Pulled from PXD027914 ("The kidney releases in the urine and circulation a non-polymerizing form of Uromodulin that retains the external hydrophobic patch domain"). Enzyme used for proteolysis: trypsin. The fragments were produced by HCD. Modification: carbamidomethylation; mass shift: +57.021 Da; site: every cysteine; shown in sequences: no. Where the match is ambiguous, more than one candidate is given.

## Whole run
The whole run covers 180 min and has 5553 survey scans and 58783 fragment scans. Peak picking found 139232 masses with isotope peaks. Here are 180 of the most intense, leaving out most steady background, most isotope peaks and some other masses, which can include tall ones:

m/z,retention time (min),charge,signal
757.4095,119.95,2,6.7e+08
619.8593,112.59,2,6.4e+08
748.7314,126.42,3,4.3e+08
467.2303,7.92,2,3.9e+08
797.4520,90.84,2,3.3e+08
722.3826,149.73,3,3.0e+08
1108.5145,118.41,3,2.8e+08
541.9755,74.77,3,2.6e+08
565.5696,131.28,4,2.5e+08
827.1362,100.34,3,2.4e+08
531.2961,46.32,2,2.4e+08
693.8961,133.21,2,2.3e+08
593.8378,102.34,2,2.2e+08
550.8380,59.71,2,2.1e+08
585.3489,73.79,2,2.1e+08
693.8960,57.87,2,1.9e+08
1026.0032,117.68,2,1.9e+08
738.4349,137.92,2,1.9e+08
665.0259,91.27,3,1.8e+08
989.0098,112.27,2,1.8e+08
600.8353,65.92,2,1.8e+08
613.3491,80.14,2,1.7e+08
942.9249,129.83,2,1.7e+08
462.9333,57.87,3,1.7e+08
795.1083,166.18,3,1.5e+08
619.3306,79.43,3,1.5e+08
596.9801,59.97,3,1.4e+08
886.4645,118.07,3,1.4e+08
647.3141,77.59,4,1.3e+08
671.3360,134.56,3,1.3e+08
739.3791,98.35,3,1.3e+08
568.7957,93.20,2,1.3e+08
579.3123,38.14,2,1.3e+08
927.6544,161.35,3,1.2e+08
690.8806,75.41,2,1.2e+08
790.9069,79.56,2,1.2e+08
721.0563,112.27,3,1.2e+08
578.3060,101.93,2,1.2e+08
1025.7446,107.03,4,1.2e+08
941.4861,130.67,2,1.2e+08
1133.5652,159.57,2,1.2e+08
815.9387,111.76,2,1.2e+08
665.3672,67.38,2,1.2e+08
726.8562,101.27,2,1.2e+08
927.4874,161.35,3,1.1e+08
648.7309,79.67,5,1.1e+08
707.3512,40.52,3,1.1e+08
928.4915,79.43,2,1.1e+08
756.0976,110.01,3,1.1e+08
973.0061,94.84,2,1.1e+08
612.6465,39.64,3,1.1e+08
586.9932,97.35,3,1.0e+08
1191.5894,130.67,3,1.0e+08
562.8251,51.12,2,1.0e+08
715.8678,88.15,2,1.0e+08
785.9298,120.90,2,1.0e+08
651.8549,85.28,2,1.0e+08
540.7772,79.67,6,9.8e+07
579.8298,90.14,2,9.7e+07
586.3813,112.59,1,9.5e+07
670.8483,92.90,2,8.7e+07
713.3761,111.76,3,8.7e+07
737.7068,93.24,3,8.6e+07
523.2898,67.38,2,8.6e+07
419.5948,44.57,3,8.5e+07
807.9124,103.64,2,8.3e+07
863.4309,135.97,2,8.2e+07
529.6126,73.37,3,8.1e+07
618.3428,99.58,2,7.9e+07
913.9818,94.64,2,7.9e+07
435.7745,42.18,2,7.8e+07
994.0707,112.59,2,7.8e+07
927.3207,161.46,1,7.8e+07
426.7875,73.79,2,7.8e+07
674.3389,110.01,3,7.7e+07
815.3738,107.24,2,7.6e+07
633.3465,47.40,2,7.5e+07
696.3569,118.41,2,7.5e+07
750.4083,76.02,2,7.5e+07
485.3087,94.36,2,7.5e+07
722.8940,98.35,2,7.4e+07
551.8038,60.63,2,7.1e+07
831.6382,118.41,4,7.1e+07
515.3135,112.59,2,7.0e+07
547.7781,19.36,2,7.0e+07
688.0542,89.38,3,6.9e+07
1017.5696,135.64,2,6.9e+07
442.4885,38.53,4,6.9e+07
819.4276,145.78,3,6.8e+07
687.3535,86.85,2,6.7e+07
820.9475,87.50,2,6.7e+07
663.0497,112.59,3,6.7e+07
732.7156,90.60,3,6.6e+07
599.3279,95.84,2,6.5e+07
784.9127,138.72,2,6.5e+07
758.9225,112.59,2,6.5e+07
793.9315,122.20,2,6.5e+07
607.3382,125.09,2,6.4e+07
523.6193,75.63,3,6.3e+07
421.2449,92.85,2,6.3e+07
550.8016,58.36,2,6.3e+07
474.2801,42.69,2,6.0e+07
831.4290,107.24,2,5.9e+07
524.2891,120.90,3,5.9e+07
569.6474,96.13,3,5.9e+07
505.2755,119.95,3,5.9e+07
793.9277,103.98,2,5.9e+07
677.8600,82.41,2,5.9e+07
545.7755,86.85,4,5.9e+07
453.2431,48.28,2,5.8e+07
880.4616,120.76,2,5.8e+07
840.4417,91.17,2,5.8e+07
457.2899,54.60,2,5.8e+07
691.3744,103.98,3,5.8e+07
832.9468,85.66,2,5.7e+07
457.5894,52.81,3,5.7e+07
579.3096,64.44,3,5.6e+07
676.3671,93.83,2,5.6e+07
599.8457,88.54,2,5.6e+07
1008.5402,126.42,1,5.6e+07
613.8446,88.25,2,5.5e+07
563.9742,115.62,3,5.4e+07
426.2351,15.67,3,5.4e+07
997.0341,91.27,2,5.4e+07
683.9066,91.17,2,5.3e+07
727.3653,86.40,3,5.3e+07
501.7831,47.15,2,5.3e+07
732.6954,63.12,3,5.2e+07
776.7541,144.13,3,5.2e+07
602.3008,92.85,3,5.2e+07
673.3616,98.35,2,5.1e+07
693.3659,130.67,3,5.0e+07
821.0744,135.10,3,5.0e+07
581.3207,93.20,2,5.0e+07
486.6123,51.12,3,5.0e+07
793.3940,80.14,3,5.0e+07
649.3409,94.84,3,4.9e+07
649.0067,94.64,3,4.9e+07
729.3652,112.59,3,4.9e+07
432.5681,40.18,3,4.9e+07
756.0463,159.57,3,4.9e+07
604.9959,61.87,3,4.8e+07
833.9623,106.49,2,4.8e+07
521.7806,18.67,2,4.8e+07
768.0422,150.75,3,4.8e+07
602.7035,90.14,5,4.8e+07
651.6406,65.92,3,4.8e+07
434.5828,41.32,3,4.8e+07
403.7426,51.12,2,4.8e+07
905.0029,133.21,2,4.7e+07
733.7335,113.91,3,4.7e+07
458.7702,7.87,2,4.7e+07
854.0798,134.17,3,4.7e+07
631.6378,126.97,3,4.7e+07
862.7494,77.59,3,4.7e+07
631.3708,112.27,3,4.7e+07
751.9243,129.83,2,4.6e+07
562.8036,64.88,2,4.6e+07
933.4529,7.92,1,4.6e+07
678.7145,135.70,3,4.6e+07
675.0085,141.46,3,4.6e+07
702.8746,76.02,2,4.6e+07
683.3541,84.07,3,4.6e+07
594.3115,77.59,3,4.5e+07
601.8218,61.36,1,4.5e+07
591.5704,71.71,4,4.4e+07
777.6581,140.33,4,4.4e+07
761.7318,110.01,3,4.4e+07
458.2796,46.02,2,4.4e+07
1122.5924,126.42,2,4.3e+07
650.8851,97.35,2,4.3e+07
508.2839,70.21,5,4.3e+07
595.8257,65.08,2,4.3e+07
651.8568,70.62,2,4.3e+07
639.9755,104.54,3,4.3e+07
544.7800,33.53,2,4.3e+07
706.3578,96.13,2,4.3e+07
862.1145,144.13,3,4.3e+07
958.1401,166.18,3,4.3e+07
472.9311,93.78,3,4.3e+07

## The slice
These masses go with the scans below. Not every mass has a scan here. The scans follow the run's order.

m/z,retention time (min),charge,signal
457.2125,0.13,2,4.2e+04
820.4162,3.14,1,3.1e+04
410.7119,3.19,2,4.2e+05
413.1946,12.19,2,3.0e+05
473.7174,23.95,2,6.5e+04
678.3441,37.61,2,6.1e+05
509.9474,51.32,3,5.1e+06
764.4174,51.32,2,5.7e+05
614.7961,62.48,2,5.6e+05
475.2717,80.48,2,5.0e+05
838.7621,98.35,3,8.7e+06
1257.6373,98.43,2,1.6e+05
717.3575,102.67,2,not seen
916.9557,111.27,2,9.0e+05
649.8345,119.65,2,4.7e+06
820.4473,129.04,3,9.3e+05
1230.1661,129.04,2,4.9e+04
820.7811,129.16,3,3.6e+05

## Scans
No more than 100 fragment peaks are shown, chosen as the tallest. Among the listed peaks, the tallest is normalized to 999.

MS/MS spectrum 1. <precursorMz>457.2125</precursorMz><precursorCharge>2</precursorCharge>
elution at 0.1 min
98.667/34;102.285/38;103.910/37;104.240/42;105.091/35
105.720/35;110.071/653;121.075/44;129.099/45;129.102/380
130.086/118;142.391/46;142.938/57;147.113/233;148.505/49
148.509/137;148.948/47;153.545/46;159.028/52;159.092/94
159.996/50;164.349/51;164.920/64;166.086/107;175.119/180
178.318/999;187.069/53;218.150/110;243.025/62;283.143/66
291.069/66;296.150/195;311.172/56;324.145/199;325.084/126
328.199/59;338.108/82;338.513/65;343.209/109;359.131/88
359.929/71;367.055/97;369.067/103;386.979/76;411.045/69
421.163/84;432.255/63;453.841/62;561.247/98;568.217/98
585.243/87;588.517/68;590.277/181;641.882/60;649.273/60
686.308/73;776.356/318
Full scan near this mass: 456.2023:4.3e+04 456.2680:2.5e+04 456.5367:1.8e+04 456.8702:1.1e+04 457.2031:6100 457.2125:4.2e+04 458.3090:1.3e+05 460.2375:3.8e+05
Assignments: 147.113 [y1 +K], 218.150 [y2 +A], 590.277 [y5 +DEQ], 776.356 [y6 +W], 324.145 [b2 +HW], 568.217 [b4 +DE], 129.102 [y1-H2O], 130.086 [y1-NH3], 328.199 [y3-H2O], 421.163 [b3-H2O], 296.150 [a2], 110.071 [immonium H], 159.092 [immonium W]
Rank 1: HWDEQAK (0.80)

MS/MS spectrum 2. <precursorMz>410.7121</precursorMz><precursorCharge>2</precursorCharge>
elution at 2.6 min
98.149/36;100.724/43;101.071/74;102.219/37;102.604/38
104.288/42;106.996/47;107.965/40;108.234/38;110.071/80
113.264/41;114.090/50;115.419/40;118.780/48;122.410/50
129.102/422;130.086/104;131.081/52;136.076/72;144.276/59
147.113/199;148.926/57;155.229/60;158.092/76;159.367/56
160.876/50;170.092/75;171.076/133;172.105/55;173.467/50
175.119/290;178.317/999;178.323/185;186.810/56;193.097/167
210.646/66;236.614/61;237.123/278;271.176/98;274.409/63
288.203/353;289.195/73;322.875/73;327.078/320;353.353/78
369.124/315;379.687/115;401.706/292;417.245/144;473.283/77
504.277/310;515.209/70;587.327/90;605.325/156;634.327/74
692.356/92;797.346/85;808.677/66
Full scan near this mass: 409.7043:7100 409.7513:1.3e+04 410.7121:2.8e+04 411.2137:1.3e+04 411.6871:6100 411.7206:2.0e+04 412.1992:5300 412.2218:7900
Assignments: 175.119 [y1 +R], 288.203 [y2 +L], 417.245 [y3 +E], 504.277 [y4 +S], 605.325 [y5 +T], 692.356 [y6 +S], 158.092 [y1-NH3], 271.176 [y2-NH3], 515.209 [b5-H2O], 101.071 [a1], 401.706 [precursor-H2O^2]
Rank 1: QSTSELR (0.98)

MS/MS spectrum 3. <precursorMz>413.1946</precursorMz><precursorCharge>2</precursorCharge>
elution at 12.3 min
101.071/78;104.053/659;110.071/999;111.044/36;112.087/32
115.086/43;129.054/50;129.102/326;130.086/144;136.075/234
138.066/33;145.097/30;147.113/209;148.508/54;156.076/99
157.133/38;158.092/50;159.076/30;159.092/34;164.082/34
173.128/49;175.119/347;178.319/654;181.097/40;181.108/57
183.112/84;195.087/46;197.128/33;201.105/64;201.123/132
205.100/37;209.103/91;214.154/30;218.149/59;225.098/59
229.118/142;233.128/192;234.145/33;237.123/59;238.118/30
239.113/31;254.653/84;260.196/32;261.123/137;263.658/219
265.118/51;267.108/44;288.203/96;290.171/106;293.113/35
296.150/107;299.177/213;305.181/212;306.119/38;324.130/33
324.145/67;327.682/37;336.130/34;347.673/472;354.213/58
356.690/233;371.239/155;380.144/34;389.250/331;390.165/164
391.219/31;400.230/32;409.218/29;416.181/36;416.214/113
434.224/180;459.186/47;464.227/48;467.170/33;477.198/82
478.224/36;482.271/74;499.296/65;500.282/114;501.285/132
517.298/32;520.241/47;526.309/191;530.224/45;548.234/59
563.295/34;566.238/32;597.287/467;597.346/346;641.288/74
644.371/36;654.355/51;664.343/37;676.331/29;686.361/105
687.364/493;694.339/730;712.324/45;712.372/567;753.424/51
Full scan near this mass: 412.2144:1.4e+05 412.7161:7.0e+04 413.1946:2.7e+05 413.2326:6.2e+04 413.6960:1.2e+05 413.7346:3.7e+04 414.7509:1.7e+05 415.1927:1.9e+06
Assignments: 147.113 [y1 +K], 218.149 [y2 +A], 305.181 [y3 +S], 434.224 [y4 +E], 597.287 [y5 +Y], 694.339 [y6 +P], 347.673 [y6^2], 129.102 [y1-H2O], 130.086 [y1-NH3], 201.123 [y2-NH3], 416.214 [y4-H2O], 209.103 [y4-NH3^2], 676.331 [y6-H2O], 201.105 [a2], 380.144 [internal YES], 390.165 [internal PYE], 477.198 [internal PYES], 548.234 [internal PYESA], 104.053 [immonium M], 136.075 [immonium Y]
Rank 1: MPYESAK (0.99)

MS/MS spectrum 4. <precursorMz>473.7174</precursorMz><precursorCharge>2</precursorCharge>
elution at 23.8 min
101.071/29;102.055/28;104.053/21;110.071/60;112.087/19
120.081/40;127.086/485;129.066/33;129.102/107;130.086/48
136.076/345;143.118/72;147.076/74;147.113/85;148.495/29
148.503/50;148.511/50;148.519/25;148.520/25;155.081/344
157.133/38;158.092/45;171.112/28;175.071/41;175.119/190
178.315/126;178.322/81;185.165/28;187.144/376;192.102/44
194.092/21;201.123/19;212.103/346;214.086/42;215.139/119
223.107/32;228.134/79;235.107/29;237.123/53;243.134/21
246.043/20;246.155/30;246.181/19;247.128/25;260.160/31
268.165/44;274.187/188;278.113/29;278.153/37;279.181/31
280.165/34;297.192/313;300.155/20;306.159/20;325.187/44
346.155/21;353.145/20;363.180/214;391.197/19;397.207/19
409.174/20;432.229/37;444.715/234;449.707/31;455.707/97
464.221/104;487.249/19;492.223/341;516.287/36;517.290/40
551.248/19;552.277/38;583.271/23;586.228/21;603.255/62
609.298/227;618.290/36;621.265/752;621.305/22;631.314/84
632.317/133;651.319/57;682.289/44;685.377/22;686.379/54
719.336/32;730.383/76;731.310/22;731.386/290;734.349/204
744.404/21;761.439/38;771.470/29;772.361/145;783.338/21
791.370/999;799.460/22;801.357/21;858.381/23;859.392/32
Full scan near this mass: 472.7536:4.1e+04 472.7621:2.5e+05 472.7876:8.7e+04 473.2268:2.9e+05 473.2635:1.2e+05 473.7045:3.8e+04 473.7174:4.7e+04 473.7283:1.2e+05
Assignments: 175.119 [y1 +R], 274.187 [y2 +V], 552.277 [y4 +YD], 609.298 [y5 +G], 772.361 [y6 +Y], 859.392 [y7 +S], 175.071 [b2 +SS], 158.092 [y1-NH3], 147.076 [a2], 112.087 [immonium R-NH3], 136.076 [immonium Y]
Rank 1: SSYGYDVR (0.90)

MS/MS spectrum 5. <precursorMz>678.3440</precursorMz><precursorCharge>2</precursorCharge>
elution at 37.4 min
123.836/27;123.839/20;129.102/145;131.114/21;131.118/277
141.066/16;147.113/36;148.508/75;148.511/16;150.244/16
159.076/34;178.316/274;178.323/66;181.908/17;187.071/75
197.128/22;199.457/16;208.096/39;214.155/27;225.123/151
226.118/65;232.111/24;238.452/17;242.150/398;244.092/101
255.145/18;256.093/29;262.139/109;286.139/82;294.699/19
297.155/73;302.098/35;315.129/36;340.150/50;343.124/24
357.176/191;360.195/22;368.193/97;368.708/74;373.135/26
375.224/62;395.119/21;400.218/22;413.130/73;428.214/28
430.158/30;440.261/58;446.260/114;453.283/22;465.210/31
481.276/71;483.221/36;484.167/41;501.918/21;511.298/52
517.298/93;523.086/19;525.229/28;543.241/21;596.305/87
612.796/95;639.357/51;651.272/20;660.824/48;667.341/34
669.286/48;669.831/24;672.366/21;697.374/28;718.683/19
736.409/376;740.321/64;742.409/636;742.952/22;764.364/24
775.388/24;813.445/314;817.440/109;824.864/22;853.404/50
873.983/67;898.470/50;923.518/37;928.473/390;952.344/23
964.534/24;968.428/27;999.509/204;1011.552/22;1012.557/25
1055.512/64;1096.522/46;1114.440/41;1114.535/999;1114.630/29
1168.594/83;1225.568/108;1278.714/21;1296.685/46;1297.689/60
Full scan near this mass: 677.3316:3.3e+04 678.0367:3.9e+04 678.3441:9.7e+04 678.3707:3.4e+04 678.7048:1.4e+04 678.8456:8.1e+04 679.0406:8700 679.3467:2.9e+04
Assignments: 147.113 [y1 +K], 262.139 [y2 +D], 375.224 [y3 +I], 446.260 [y4 +A], 517.298 [y5 +A], 742.409 [y7 +PQ], 813.445 [y8 +A], 928.473 [y9 +D], 999.509 [y10 +A], 1114.535 [y11 +D], 242.150 [b2 +LQ], 357.176 [b3 +D], 428.214 [b4 +A], 543.241 [b5 +D], 129.102 [y1-H2O], 1096.522 [y11-H2O], 1225.568 [y12-NH3], 612.796 [y12-H2O^2], 225.123 [b2-NH3], 340.150 [b3-NH3], 525.229 [b5-H2O], 214.155 [a2], 400.218 [a4], 669.831 [precursor-NH3^2], 159.076 [internal DA-CO], 187.071 [internal DA], 226.118 [internal PQ], 244.092 [internal QD], 297.155 [internal APQ], 302.098 [internal DAD], 315.129 [internal QDA], 368.193 [internal APQA], 373.135 [internal DADA], 430.158 [internal QDAD], 481.276 [internal PQAAI], 596.305 [internal PQAAID]
Rank 1: LQDADAPQAAIDK (0.99)

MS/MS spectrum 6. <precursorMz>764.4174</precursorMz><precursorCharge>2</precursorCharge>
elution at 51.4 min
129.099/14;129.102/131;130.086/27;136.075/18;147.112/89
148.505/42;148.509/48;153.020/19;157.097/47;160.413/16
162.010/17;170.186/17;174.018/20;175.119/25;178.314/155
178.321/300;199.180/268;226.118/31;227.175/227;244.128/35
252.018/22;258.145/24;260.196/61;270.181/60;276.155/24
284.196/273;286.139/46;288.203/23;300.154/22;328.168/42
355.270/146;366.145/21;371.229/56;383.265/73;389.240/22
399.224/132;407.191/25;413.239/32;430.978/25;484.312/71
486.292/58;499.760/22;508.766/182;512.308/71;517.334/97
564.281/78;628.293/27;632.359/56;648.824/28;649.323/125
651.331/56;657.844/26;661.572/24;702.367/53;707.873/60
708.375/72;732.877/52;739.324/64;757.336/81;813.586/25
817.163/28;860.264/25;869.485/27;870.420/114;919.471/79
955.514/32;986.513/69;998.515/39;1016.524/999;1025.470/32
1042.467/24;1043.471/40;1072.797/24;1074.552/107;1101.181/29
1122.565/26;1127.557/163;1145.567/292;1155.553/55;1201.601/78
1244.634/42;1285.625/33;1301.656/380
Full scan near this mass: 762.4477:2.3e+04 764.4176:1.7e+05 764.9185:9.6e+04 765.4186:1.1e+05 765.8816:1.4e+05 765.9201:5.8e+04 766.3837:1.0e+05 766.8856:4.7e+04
Assignments: 147.112 [y1 +K], 260.196 [y2 +I], 389.240 [y3 +E], 517.334 [y4 +K], 632.359 [y5 +D], 919.471 [y8 +TAD], 1016.524 [y9 +P], 508.766 [y9^2], 1145.567 [y10 +E], 1244.634 [y11 +V], 1301.656 [y12 +G], 651.331 [y12^2], 707.873 [y13^2 +L], 227.175 [b2 +IL], 284.196 [b3 +G], 383.265 [b4 +V], 512.308 [b5 +E], 129.102 [y1-H2O], 130.086 [y1-NH3], 371.229 [y3-H2O], 998.515 [y9-H2O], 499.760 [y9-H2O^2], 1127.557 [y10-H2O], 564.281 [y10-H2O^2], 1122.565 [b11-NH3], 199.180 [a2], 355.270 [a4], 484.312 [a5], 157.097 [internal GV], 244.128 [internal DK], 258.145 [internal KE], 270.181 [internal LGV], 286.139 [internal GVE], 399.224 [internal LGVE], 628.293 [internal PTADDK], 708.375 [y13^2+i]
Rank 1: ILGVEPTADDKEIK (0.99)

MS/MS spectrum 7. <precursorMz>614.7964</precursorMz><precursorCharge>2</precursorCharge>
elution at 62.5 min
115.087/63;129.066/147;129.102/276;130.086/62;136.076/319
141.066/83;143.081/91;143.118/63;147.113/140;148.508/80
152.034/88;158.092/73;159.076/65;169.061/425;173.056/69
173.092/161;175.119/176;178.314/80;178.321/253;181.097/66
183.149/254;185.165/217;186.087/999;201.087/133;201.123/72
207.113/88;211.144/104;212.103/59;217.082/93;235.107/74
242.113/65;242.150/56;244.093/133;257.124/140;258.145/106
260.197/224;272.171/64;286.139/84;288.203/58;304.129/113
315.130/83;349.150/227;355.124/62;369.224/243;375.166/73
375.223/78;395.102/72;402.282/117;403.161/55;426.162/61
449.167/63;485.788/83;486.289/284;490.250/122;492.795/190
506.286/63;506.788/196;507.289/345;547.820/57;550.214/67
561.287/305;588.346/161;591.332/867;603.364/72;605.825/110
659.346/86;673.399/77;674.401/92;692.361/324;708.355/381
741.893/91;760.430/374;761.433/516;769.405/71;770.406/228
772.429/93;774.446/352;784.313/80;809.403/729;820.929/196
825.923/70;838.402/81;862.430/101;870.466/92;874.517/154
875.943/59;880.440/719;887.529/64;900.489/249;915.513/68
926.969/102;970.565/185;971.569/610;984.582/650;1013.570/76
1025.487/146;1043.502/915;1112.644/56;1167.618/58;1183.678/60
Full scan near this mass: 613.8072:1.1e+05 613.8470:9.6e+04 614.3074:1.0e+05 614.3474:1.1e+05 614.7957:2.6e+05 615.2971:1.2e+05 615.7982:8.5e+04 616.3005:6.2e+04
Assignments: 147.113 [y1 +K], 260.197 [y2 +L], 375.223 [y3 +D], 490.250 [y4 +D], 561.287 [y5 +A], 708.355 [y6 +F], 809.403 [y7 +T], 880.440 [y8 +A], 1043.502 [y9 +Y], 186.087 [b2 +GQ], 349.150 [b3 +Y], 129.102 [y1-H2O], 130.086 [y1-NH3], 862.430 [y8-H2O], 1025.487 [y9-H2O], 169.061 [b2-NH3], 403.161 [b4-NH3], 158.092 [a2], 449.167 [internal FADD], 136.076 [immonium Y]
Rank 1: GQYATFADDLK (0.99)
Further peaks fit a co-eluting peptide: AANPISANLISR/2 at m/z 613.85, with 143.081 [b2], 175.119 [y1], 257.124 [b3], 673.399 [y6], 760.430 [y7], 970.565 [y9]

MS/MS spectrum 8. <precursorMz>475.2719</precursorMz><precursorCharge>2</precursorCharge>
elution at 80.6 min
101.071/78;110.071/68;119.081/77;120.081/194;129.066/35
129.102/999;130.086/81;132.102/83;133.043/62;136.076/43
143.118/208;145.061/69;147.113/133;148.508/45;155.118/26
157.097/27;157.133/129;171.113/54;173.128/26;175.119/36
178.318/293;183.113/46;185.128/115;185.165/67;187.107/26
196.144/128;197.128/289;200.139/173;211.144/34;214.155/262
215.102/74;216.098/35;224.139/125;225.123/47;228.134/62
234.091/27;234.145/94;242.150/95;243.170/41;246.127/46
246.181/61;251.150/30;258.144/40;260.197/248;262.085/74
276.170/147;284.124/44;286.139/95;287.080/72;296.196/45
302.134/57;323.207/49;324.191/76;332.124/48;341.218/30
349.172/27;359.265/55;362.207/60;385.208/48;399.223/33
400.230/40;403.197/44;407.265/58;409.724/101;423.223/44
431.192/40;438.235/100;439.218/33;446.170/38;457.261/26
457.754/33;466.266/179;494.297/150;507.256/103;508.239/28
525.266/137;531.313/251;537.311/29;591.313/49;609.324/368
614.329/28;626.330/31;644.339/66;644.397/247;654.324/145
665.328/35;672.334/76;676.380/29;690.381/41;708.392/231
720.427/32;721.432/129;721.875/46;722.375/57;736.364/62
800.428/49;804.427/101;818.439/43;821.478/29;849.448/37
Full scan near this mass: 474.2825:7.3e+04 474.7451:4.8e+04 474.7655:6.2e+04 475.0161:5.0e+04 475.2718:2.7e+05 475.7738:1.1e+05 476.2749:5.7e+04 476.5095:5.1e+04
Assignments: 132.102 [y1 +I], 260.197 [y2 +K], 407.265 [y3 +F], 494.297 [y4 +S], 609.324 [y5 +D], 708.392 [y6 +V], 821.478 [y7 +L], 242.150 [b2 +QL], 341.218 [b3 +V], 818.439 [b7], 409.724 [b7^2], 243.170 [y2-NH3], 591.313 [y5-H2O], 690.381 [y6-H2O], 224.139 [b2-H2O], 225.123 [b2-NH3], 323.207 [b3-H2O], 324.191 [b3-NH3], 438.235 [b4-H2O], 439.218 [b4-NH3], 525.266 [b5-H2O], 672.334 [b6-H2O], 800.428 [b7-H2O], 101.071 [a1], 214.155 [a2], 466.266 [precursor-H2O^2], 284.124 [internal VDS-H2O], 302.134 [internal VDS], 120.081 [immonium F]
Rank 1: QLVDSFKI (0.99)

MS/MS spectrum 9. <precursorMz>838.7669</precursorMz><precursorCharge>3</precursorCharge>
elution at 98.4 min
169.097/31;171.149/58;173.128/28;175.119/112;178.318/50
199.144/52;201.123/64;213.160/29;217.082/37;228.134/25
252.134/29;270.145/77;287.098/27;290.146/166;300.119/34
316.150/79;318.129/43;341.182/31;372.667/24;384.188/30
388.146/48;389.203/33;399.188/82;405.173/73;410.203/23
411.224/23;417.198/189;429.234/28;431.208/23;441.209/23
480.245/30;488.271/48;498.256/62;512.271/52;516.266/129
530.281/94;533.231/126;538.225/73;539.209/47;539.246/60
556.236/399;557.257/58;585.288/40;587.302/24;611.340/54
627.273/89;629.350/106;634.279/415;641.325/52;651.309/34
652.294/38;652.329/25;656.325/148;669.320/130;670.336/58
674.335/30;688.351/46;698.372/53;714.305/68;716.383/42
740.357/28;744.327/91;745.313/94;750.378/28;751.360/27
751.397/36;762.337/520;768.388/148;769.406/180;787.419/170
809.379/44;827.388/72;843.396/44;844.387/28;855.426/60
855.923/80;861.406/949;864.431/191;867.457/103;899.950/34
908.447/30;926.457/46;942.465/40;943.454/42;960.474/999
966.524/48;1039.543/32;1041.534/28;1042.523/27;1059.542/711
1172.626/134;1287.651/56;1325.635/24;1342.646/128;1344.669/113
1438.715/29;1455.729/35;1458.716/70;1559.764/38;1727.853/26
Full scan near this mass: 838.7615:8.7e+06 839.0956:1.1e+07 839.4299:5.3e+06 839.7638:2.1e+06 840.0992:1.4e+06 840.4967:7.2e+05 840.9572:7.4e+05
Assignments: 175.119 [y1 +R], 290.146 [y2 +D], 405.173 [y3 +D], 533.231 [y4 +Q], 634.279 [y5 +T], 762.337 [y6 +Q], 861.406 [y7 +V], 431.208 [y7^2], 960.474 [y8 +V], 1059.542 [y9 +V], 1172.626 [y10 +I], 1287.651 [y11 +D], 1344.669 [y12 +G], 1458.716 [y13 +N], 1559.764 [y14 +T], 1727.853 [y16 +PA], 864.431 [y16^2], 899.950 [y17^2 +A], 201.123 [b2 +VT], 417.198 [b4 +SE], 516.266 [b5 +V], 629.350 [b6 +L], 716.383 [b7 +S], 787.419 [b8 +A], 1342.646 [b14], 1455.729 [b15 +I], 388.146 [y3-NH3], 744.327 [y6-H2O], 745.313 [y6-NH3], 372.667 [y6-H2O^2], 843.396 [y7-H2O], 942.465 [y8-H2O], 1041.534 [y9-H2O], 1042.523 [y9-NH3], 855.426 [y16-H2O^2], 855.923 [y16-NH3^2], 270.145 [b3-H2O], 399.188 [b4-H2O], 498.256 [b5-H2O], 611.340 [b6-H2O], 698.372 [b7-H2O], 769.406 [b8-H2O], 1438.715 [b15-NH3], 173.128 [a2], 389.203 [a4], 488.271 [a5], 169.097 [internal AP], 171.149 [internal VV-CO], 199.144 [internal VV], 213.160 [internal VL], 217.082 [internal SE], 228.134 [internal VQ], 287.098 [internal NGD], 300.119 [internal TSE-H2O], 316.150 [internal SEV], 318.129 [internal TSE], 341.182 [internal APAT], 384.188 [internal PATN], 429.234 [internal SEVL], 441.209 [internal PATNG], 556.236 [internal PATNGD]
Rank 1: VTSEVLSAPATNGDIVVVQTQDDR (0.90)

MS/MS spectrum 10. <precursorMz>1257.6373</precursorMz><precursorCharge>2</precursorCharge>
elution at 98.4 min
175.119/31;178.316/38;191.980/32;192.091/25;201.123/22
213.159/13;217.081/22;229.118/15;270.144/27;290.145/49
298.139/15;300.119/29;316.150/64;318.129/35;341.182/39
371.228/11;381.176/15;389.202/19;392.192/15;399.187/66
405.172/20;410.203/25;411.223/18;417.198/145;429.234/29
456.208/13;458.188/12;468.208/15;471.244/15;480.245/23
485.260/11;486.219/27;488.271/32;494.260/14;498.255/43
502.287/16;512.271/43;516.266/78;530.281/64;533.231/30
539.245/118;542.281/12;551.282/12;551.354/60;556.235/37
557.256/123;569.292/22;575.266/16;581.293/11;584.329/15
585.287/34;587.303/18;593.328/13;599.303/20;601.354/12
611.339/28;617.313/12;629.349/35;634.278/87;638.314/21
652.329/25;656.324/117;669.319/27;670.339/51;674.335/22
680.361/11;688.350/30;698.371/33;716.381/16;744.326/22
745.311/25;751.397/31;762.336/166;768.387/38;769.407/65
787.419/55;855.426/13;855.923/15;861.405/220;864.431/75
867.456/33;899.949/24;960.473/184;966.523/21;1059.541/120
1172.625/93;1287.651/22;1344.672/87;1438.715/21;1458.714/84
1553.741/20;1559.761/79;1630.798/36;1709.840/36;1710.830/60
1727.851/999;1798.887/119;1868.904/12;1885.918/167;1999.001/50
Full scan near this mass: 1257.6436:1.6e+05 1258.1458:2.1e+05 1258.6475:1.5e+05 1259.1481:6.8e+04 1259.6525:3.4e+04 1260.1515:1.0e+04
Same neutral mass as scan 9, at another charge and at about the same time. Shared peaks include scan 9's y10, y11, y12, y13, y14, y16, y16^2 and y17^2.
Assignments: 175.119 [y1 +R], 290.145 [y2 +D], 405.172 [y3 +D], 533.231 [y4 +Q], 634.278 [y5 +T], 762.336 [y6 +Q], 861.405 [y7 +V], 960.473 [y8 +V], 1059.541 [y9 +V], 1172.625 [y10 +I], 1287.651 [y11 +D], 1344.672 [y12 +G], 1458.714 [y13 +N], 1559.761 [y14 +T], 1630.798 [y15 +A], 1727.851 [y16 +P], 864.431 [y16^2], 1798.887 [y17 +A], 899.949 [y17^2], 1885.918 [y18 +S], 1999.001 [y19 +L], 201.123 [b2 +VT], 417.198 [b4 +SE], 516.266 [b5 +V], 629.349 [b6 +L], 716.381 [b7 +S], 787.419 [b8 +A], 744.326 [y6-H2O], 745.311 [y6-NH3], 1709.840 [y16-H2O], 1710.830 [y16-NH3], 855.426 [y16-H2O^2], 855.923 [y16-NH3^2], 1868.904 [y18-NH3], 270.144 [b3-H2O], 399.187 [b4-H2O], 498.255 [b5-H2O], 611.339 [b6-H2O], 698.371 [b7-H2O], 769.407 [b8-H2O], 1438.715 [b15-NH3], 389.202 [a4], 488.271 [a5], 601.354 [a6], 213.159 [internal VL], 217.081 [internal SE], 229.118 [internal EV], 298.139 [internal SEV-H2O], 300.119 [internal TSE-H2O], 316.150 [internal SEV], 318.129 [internal TSE], 341.182 [internal APAT], 371.228 [internal VLSA], 429.234 [internal SEVL], 556.235 [internal PATNGD]
Rank 1: VTSEVLSAPATNGDIVVVQTQDDR (0.99)

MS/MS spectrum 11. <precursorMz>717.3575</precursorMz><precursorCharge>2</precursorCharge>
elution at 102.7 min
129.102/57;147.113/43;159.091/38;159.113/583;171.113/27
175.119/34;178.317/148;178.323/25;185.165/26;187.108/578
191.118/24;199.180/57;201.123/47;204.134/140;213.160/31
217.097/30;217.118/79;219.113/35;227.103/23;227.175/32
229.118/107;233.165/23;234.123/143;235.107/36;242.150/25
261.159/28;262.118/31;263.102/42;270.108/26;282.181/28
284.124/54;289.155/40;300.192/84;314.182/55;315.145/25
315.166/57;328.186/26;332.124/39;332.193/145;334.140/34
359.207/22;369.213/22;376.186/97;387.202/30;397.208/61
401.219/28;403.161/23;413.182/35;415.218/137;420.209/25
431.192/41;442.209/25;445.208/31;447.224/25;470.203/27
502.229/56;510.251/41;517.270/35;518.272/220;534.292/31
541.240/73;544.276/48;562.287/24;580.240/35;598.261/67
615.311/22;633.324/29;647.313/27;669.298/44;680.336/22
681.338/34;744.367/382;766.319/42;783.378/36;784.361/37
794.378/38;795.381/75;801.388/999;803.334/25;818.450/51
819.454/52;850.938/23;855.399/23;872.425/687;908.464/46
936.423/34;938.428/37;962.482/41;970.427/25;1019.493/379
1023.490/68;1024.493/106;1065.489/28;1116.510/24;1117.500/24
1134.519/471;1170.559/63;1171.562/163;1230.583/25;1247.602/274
Assignments: 147.113 [y1 +K], 204.134 [y2 +G], 332.193 [y3 +Q], 518.272 [y4 +W], 647.313 [y5 +E], 744.367 [y6 +P], 801.388 [y7 +G], 872.425 [y8 +A], 1019.493 [y9 +F], 510.251 [y9^2], 1134.519 [y10 +D], 1247.602 [y11 +L], 187.108 [b2 +SV], 300.192 [b3 +L], 415.218 [b4 +D], 562.287 [b5 +F], 633.324 [b6 +A], 1230.583 [b11], 129.102 [y1-H2O], 314.182 [y3-H2O], 315.166 [y3-NH3], 783.378 [y7-H2O], 784.361 [y7-NH3], 855.399 [y8-NH3], 1116.510 [y10-H2O], 1117.500 [y10-NH3], 282.181 [b3-H2O], 397.208 [b4-H2O], 544.276 [b5-H2O], 615.311 [b6-H2O], 159.113 [a2], 534.292 [a5], 185.165 [internal VL-CO], 191.118 [internal FA-CO], 201.123 [internal LD-CO], 213.160 [internal VL], 219.113 [internal FA], 227.103 [internal PE], 229.118 [internal LD], 235.107 [internal DF-CO], 263.102 [internal DF], 284.124 [internal GPE], 315.145 [internal WQ], 328.186 [internal VLD], 334.140 [internal DFA], 376.186 [internal LDF], 413.182 [internal PEW], 447.224 [internal LDFA], 470.203 [internal GPEW], 541.240 [internal PEWQ], 598.261 [internal PEWQG], 159.091 [immonium W]
Rank 1: SVLDFAGPEWQGK (0.99)
Further peaks fit a co-eluting peptide: QGLGSPGDEQLQAVWCSADK/3 at m/z 716.00, with 420.209 [y4], 580.240 [y5], 766.319 [y6], 936.423 [y8]

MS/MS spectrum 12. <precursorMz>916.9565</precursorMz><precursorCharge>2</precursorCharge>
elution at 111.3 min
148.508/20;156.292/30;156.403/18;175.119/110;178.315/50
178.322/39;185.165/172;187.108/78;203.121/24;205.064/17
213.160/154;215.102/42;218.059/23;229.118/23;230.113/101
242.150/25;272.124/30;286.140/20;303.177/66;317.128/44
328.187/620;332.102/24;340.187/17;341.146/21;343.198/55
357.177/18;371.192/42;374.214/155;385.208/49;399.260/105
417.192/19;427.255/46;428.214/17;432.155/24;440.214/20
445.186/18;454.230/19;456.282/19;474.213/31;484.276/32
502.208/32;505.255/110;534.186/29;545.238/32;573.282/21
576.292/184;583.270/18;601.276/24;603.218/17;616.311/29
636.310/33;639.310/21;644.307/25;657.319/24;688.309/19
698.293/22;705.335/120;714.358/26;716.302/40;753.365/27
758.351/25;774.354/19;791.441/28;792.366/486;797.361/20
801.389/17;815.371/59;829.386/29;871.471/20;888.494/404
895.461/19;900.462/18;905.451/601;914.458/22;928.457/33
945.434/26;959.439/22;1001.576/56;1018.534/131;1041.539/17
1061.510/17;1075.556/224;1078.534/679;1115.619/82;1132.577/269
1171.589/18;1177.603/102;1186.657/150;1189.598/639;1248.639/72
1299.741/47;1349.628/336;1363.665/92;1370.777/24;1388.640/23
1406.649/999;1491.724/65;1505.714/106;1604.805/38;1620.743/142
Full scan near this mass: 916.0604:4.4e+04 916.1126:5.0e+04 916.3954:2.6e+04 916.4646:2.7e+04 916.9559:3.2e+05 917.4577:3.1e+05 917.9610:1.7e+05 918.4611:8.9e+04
Assignments: 175.119 [y1 +R], 303.177 [y2 +Q], 374.214 [y3 +A], 505.255 [y4 +M], 576.292 [y5 +A], 705.335 [y6 +E], 792.366 [y7 +S], 905.451 [y8 +L], 1018.534 [y9 +I], 1075.556 [y10 +G], 1132.577 [y11 +G], 1189.598 [y12 +G], 1349.628 [y13 +C], 1406.649 [y14 +G], 1505.714 [y15 +V], 753.365 [y15^2], 1620.743 [y16 +D], 213.160 [b2 +VL], 328.187 [b3 +D], 427.255 [b4 +V], 484.276 [b5 +G], 644.307 [b6 +C], 758.351 [b8 +GG], 815.371 [b9 +G], 928.457 [b10 +I], 1041.539 [b11 +L], 688.309 [y6-NH3], 774.354 [y7-H2O], 1171.589 [y12-H2O], 1388.640 [y14-H2O], 797.361 [b9-H2O], 185.165 [a2], 399.260 [a4], 456.282 [a5], 616.311 [a6], 900.462 [a10], 187.108 [internal DV-CO], 215.102 [internal DV], 218.059 [internal GC], 229.118 [internal LD], 272.124 [internal DVG], 317.128 [internal VGC], 332.102 [internal GCGG], 385.208 [internal LDVG], 432.155 [internal DVGC]
Rank 1: VLDVGCGGGILSEAMAQR (0.99)

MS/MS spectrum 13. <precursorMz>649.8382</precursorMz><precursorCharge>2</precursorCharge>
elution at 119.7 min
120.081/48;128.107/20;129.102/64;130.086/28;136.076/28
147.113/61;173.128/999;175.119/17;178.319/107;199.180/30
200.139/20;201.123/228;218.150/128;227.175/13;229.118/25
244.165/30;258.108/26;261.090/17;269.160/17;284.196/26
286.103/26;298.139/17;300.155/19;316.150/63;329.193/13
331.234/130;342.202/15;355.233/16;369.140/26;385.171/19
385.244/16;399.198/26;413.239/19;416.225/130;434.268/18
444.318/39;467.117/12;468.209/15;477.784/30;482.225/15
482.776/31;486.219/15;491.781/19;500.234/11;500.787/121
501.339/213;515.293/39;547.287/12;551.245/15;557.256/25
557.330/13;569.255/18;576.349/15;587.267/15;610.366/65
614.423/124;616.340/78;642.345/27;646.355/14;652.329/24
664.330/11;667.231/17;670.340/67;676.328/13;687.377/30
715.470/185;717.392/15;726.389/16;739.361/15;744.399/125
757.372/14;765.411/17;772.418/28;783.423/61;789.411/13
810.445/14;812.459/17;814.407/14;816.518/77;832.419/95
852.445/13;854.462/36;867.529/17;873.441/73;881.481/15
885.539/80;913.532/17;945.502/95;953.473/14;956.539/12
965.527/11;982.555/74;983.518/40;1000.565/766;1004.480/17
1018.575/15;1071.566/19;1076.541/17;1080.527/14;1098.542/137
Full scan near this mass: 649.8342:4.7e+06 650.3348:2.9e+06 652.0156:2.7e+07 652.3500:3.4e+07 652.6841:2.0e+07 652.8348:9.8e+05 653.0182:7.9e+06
Assignments: no ion series assigned
Rank 1: none found

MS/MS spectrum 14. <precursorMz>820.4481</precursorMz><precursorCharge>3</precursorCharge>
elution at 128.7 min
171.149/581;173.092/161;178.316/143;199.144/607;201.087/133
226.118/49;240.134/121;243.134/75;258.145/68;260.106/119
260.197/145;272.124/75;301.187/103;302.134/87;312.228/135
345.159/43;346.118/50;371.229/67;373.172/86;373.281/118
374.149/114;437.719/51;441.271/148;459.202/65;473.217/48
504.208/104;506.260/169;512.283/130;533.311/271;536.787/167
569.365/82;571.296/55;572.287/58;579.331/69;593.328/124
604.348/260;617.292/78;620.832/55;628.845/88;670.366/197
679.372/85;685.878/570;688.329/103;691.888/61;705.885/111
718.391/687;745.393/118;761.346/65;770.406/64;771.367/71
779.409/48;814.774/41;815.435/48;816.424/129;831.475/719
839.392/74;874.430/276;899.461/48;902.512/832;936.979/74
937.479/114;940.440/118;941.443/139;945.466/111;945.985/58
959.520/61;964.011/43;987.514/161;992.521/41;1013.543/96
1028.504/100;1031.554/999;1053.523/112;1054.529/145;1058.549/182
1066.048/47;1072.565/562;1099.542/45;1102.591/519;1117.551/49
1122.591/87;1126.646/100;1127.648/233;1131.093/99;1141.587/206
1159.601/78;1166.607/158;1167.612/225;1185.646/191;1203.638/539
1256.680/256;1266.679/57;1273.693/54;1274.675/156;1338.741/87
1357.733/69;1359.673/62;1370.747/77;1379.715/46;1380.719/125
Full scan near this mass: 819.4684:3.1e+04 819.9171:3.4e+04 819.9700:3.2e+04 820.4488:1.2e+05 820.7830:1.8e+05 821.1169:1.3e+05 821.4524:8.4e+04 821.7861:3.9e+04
Assignments: 260.197 [y2 +LK], 373.281 [y3 +L], 533.311 [y4 +C], 604.348 [y5 +A], 718.391 [y6 +N], 831.475 [y7 +L], 902.512 [y8 +A], 1031.554 [y9 +E], 1102.591 [y10 +A], 1203.638 [y11 +T], 1274.675 [y12 +A], 945.985 [y18^2], 1131.093 [y21^2 +IEK], 199.144 [b2 +VV], 312.228 [b3 +I], 441.271 [b4 +E], 569.365 [b5 +K], 1072.565 [b10], 536.787 [b10^2], 1185.646 [b11 +L], 593.328 [b11^2], 1256.680 [b12 +A], 628.845 [b12^2], 1357.733 [b13 +T], 679.372 [b13^2], 779.409 [b15^2 +AE], 964.011 [b19^2], 1013.543 [y9-H2O], 936.979 [y18-H2O^2], 937.479 [y18-NH3^2], 1066.048 [y20-NH3^2], 1122.591 [y21-NH3^2], 670.366 [b13-H2O^2], 705.885 [b14-H2O^2], 770.406 [b15-H2O^2], 171.149 [a2], 814.774 [precursor-NH3^3], 173.092 [internal AT], 201.087 [internal AE], 240.134 [internal EK-H2O], 243.134 [internal IE], 258.145 [internal EK], 272.124 [internal AEA], 302.134 [internal TAE], 345.159 [internal ACL], 346.118 [internal NAC], 371.229 [internal IEK], 373.172 [internal GSDL], 459.202 [internal LNAC], 504.208 [internal PFGSD], 617.292 [internal PFGSDL]
Rank 1: VVIEKPFGSDLATAEALNACLLK (0.99)

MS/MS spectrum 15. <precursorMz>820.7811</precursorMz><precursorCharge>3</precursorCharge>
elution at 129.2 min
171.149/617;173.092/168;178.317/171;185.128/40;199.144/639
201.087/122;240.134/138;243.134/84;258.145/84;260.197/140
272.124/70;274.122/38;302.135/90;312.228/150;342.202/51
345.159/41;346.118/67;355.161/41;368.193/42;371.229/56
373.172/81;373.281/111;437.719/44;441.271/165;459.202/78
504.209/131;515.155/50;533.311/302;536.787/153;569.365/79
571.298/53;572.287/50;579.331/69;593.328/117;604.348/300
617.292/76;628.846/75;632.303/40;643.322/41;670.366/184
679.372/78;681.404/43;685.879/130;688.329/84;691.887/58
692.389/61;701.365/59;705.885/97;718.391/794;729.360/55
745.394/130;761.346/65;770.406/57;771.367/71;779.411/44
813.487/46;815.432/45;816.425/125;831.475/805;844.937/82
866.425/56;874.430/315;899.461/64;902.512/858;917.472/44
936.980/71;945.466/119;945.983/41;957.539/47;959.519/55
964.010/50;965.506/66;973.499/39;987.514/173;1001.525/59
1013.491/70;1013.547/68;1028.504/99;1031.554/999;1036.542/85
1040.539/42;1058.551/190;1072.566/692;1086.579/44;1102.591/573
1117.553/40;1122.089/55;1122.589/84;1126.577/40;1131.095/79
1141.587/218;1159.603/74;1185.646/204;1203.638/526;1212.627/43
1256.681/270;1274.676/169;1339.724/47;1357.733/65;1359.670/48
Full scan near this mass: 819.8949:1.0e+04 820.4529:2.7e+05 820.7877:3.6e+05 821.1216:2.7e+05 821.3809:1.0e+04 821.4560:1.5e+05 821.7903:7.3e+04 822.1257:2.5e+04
Assignments: 260.197 [y2 +LK], 373.281 [y3 +L], 533.311 [y4 +C], 604.348 [y5 +A], 718.391 [y6 +N], 831.475 [y7 +L], 902.512 [y8 +A], 1031.554 [y9 +E], 1102.591 [y10 +A], 1203.638 [y11 +T], 1274.676 [y12 +A], 945.983 [y18^2], 1131.095 [y21^2 +IEK], 199.144 [b2 +VV], 312.228 [b3 +I], 441.271 [b4 +E], 569.365 [b5 +K], 813.487 [b7 +PF], 957.539 [b9 +GS], 1072.566 [b10 +D], 536.787 [b10^2], 1185.646 [b11 +L], 593.328 [b11^2], 1256.681 [b12 +A], 628.846 [b12^2], 1357.733 [b13 +T], 679.372 [b13^2], 779.411 [b15^2 +AE], 964.010 [b19^2], 701.365 [y6-NH3], 1013.547 [y9-H2O], 936.980 [y18-H2O^2], 1001.525 [y19-NH3^2], 1122.089 [y21-H2O^2], 1122.589 [y21-NH3^2], 1339.724 [b13-H2O], 670.366 [b13-H2O^2], 705.885 [b14-H2O^2], 770.406 [b15-H2O^2], 171.149 [a2], 173.092 [internal AT], 185.128 [internal LA], 201.087 [internal AE], 240.134 [internal EK-H2O], 243.134 [internal IE], 258.145 [internal EK], 272.124 [internal AEA], 274.122 [internal CL], 302.135 [internal TAE], 342.202 [internal VIE], 345.159 [internal ACL], 346.118 [internal NAC], 371.229 [internal IEK], 373.172 [internal GSDL], 459.202 [internal LNAC], 504.209 [internal PFGSD], 617.292 [internal PFGSDL]
Rank 1: VVIEKPFGSDLATAEALNACLLK via the M+1 peak (0.99)

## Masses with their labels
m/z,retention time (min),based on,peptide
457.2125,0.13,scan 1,HWDEQAK (uncertain)
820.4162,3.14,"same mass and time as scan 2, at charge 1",QSTSELR
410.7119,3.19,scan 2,QSTSELR
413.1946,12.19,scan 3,MPYESAK
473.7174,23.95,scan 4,SSYGYDVR
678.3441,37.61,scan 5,LQDADAPQAAIDK
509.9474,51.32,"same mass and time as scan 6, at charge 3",ILGVEPTADDKEIK
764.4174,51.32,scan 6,ILGVEPTADDKEIK
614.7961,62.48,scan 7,GQYATFADDLK
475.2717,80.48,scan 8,QLVDSFKI
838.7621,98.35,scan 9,VTSEVLSAPATNGDIVVVQTQDDR
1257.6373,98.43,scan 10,VTSEVLSAPATNGDIVVVQTQDDR
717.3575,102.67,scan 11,SVLDFAGPEWQGK
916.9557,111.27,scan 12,VLDVGCGGGILSEAMAQR
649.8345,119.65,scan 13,no label
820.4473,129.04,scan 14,VVIEKPFGSDLATAEALNACLLK
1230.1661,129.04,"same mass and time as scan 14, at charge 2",VVIEKPFGSDLATAEALNACLLK
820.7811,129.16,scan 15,VVIEKPFGSDLATAEALNACLLK via the M+1 peak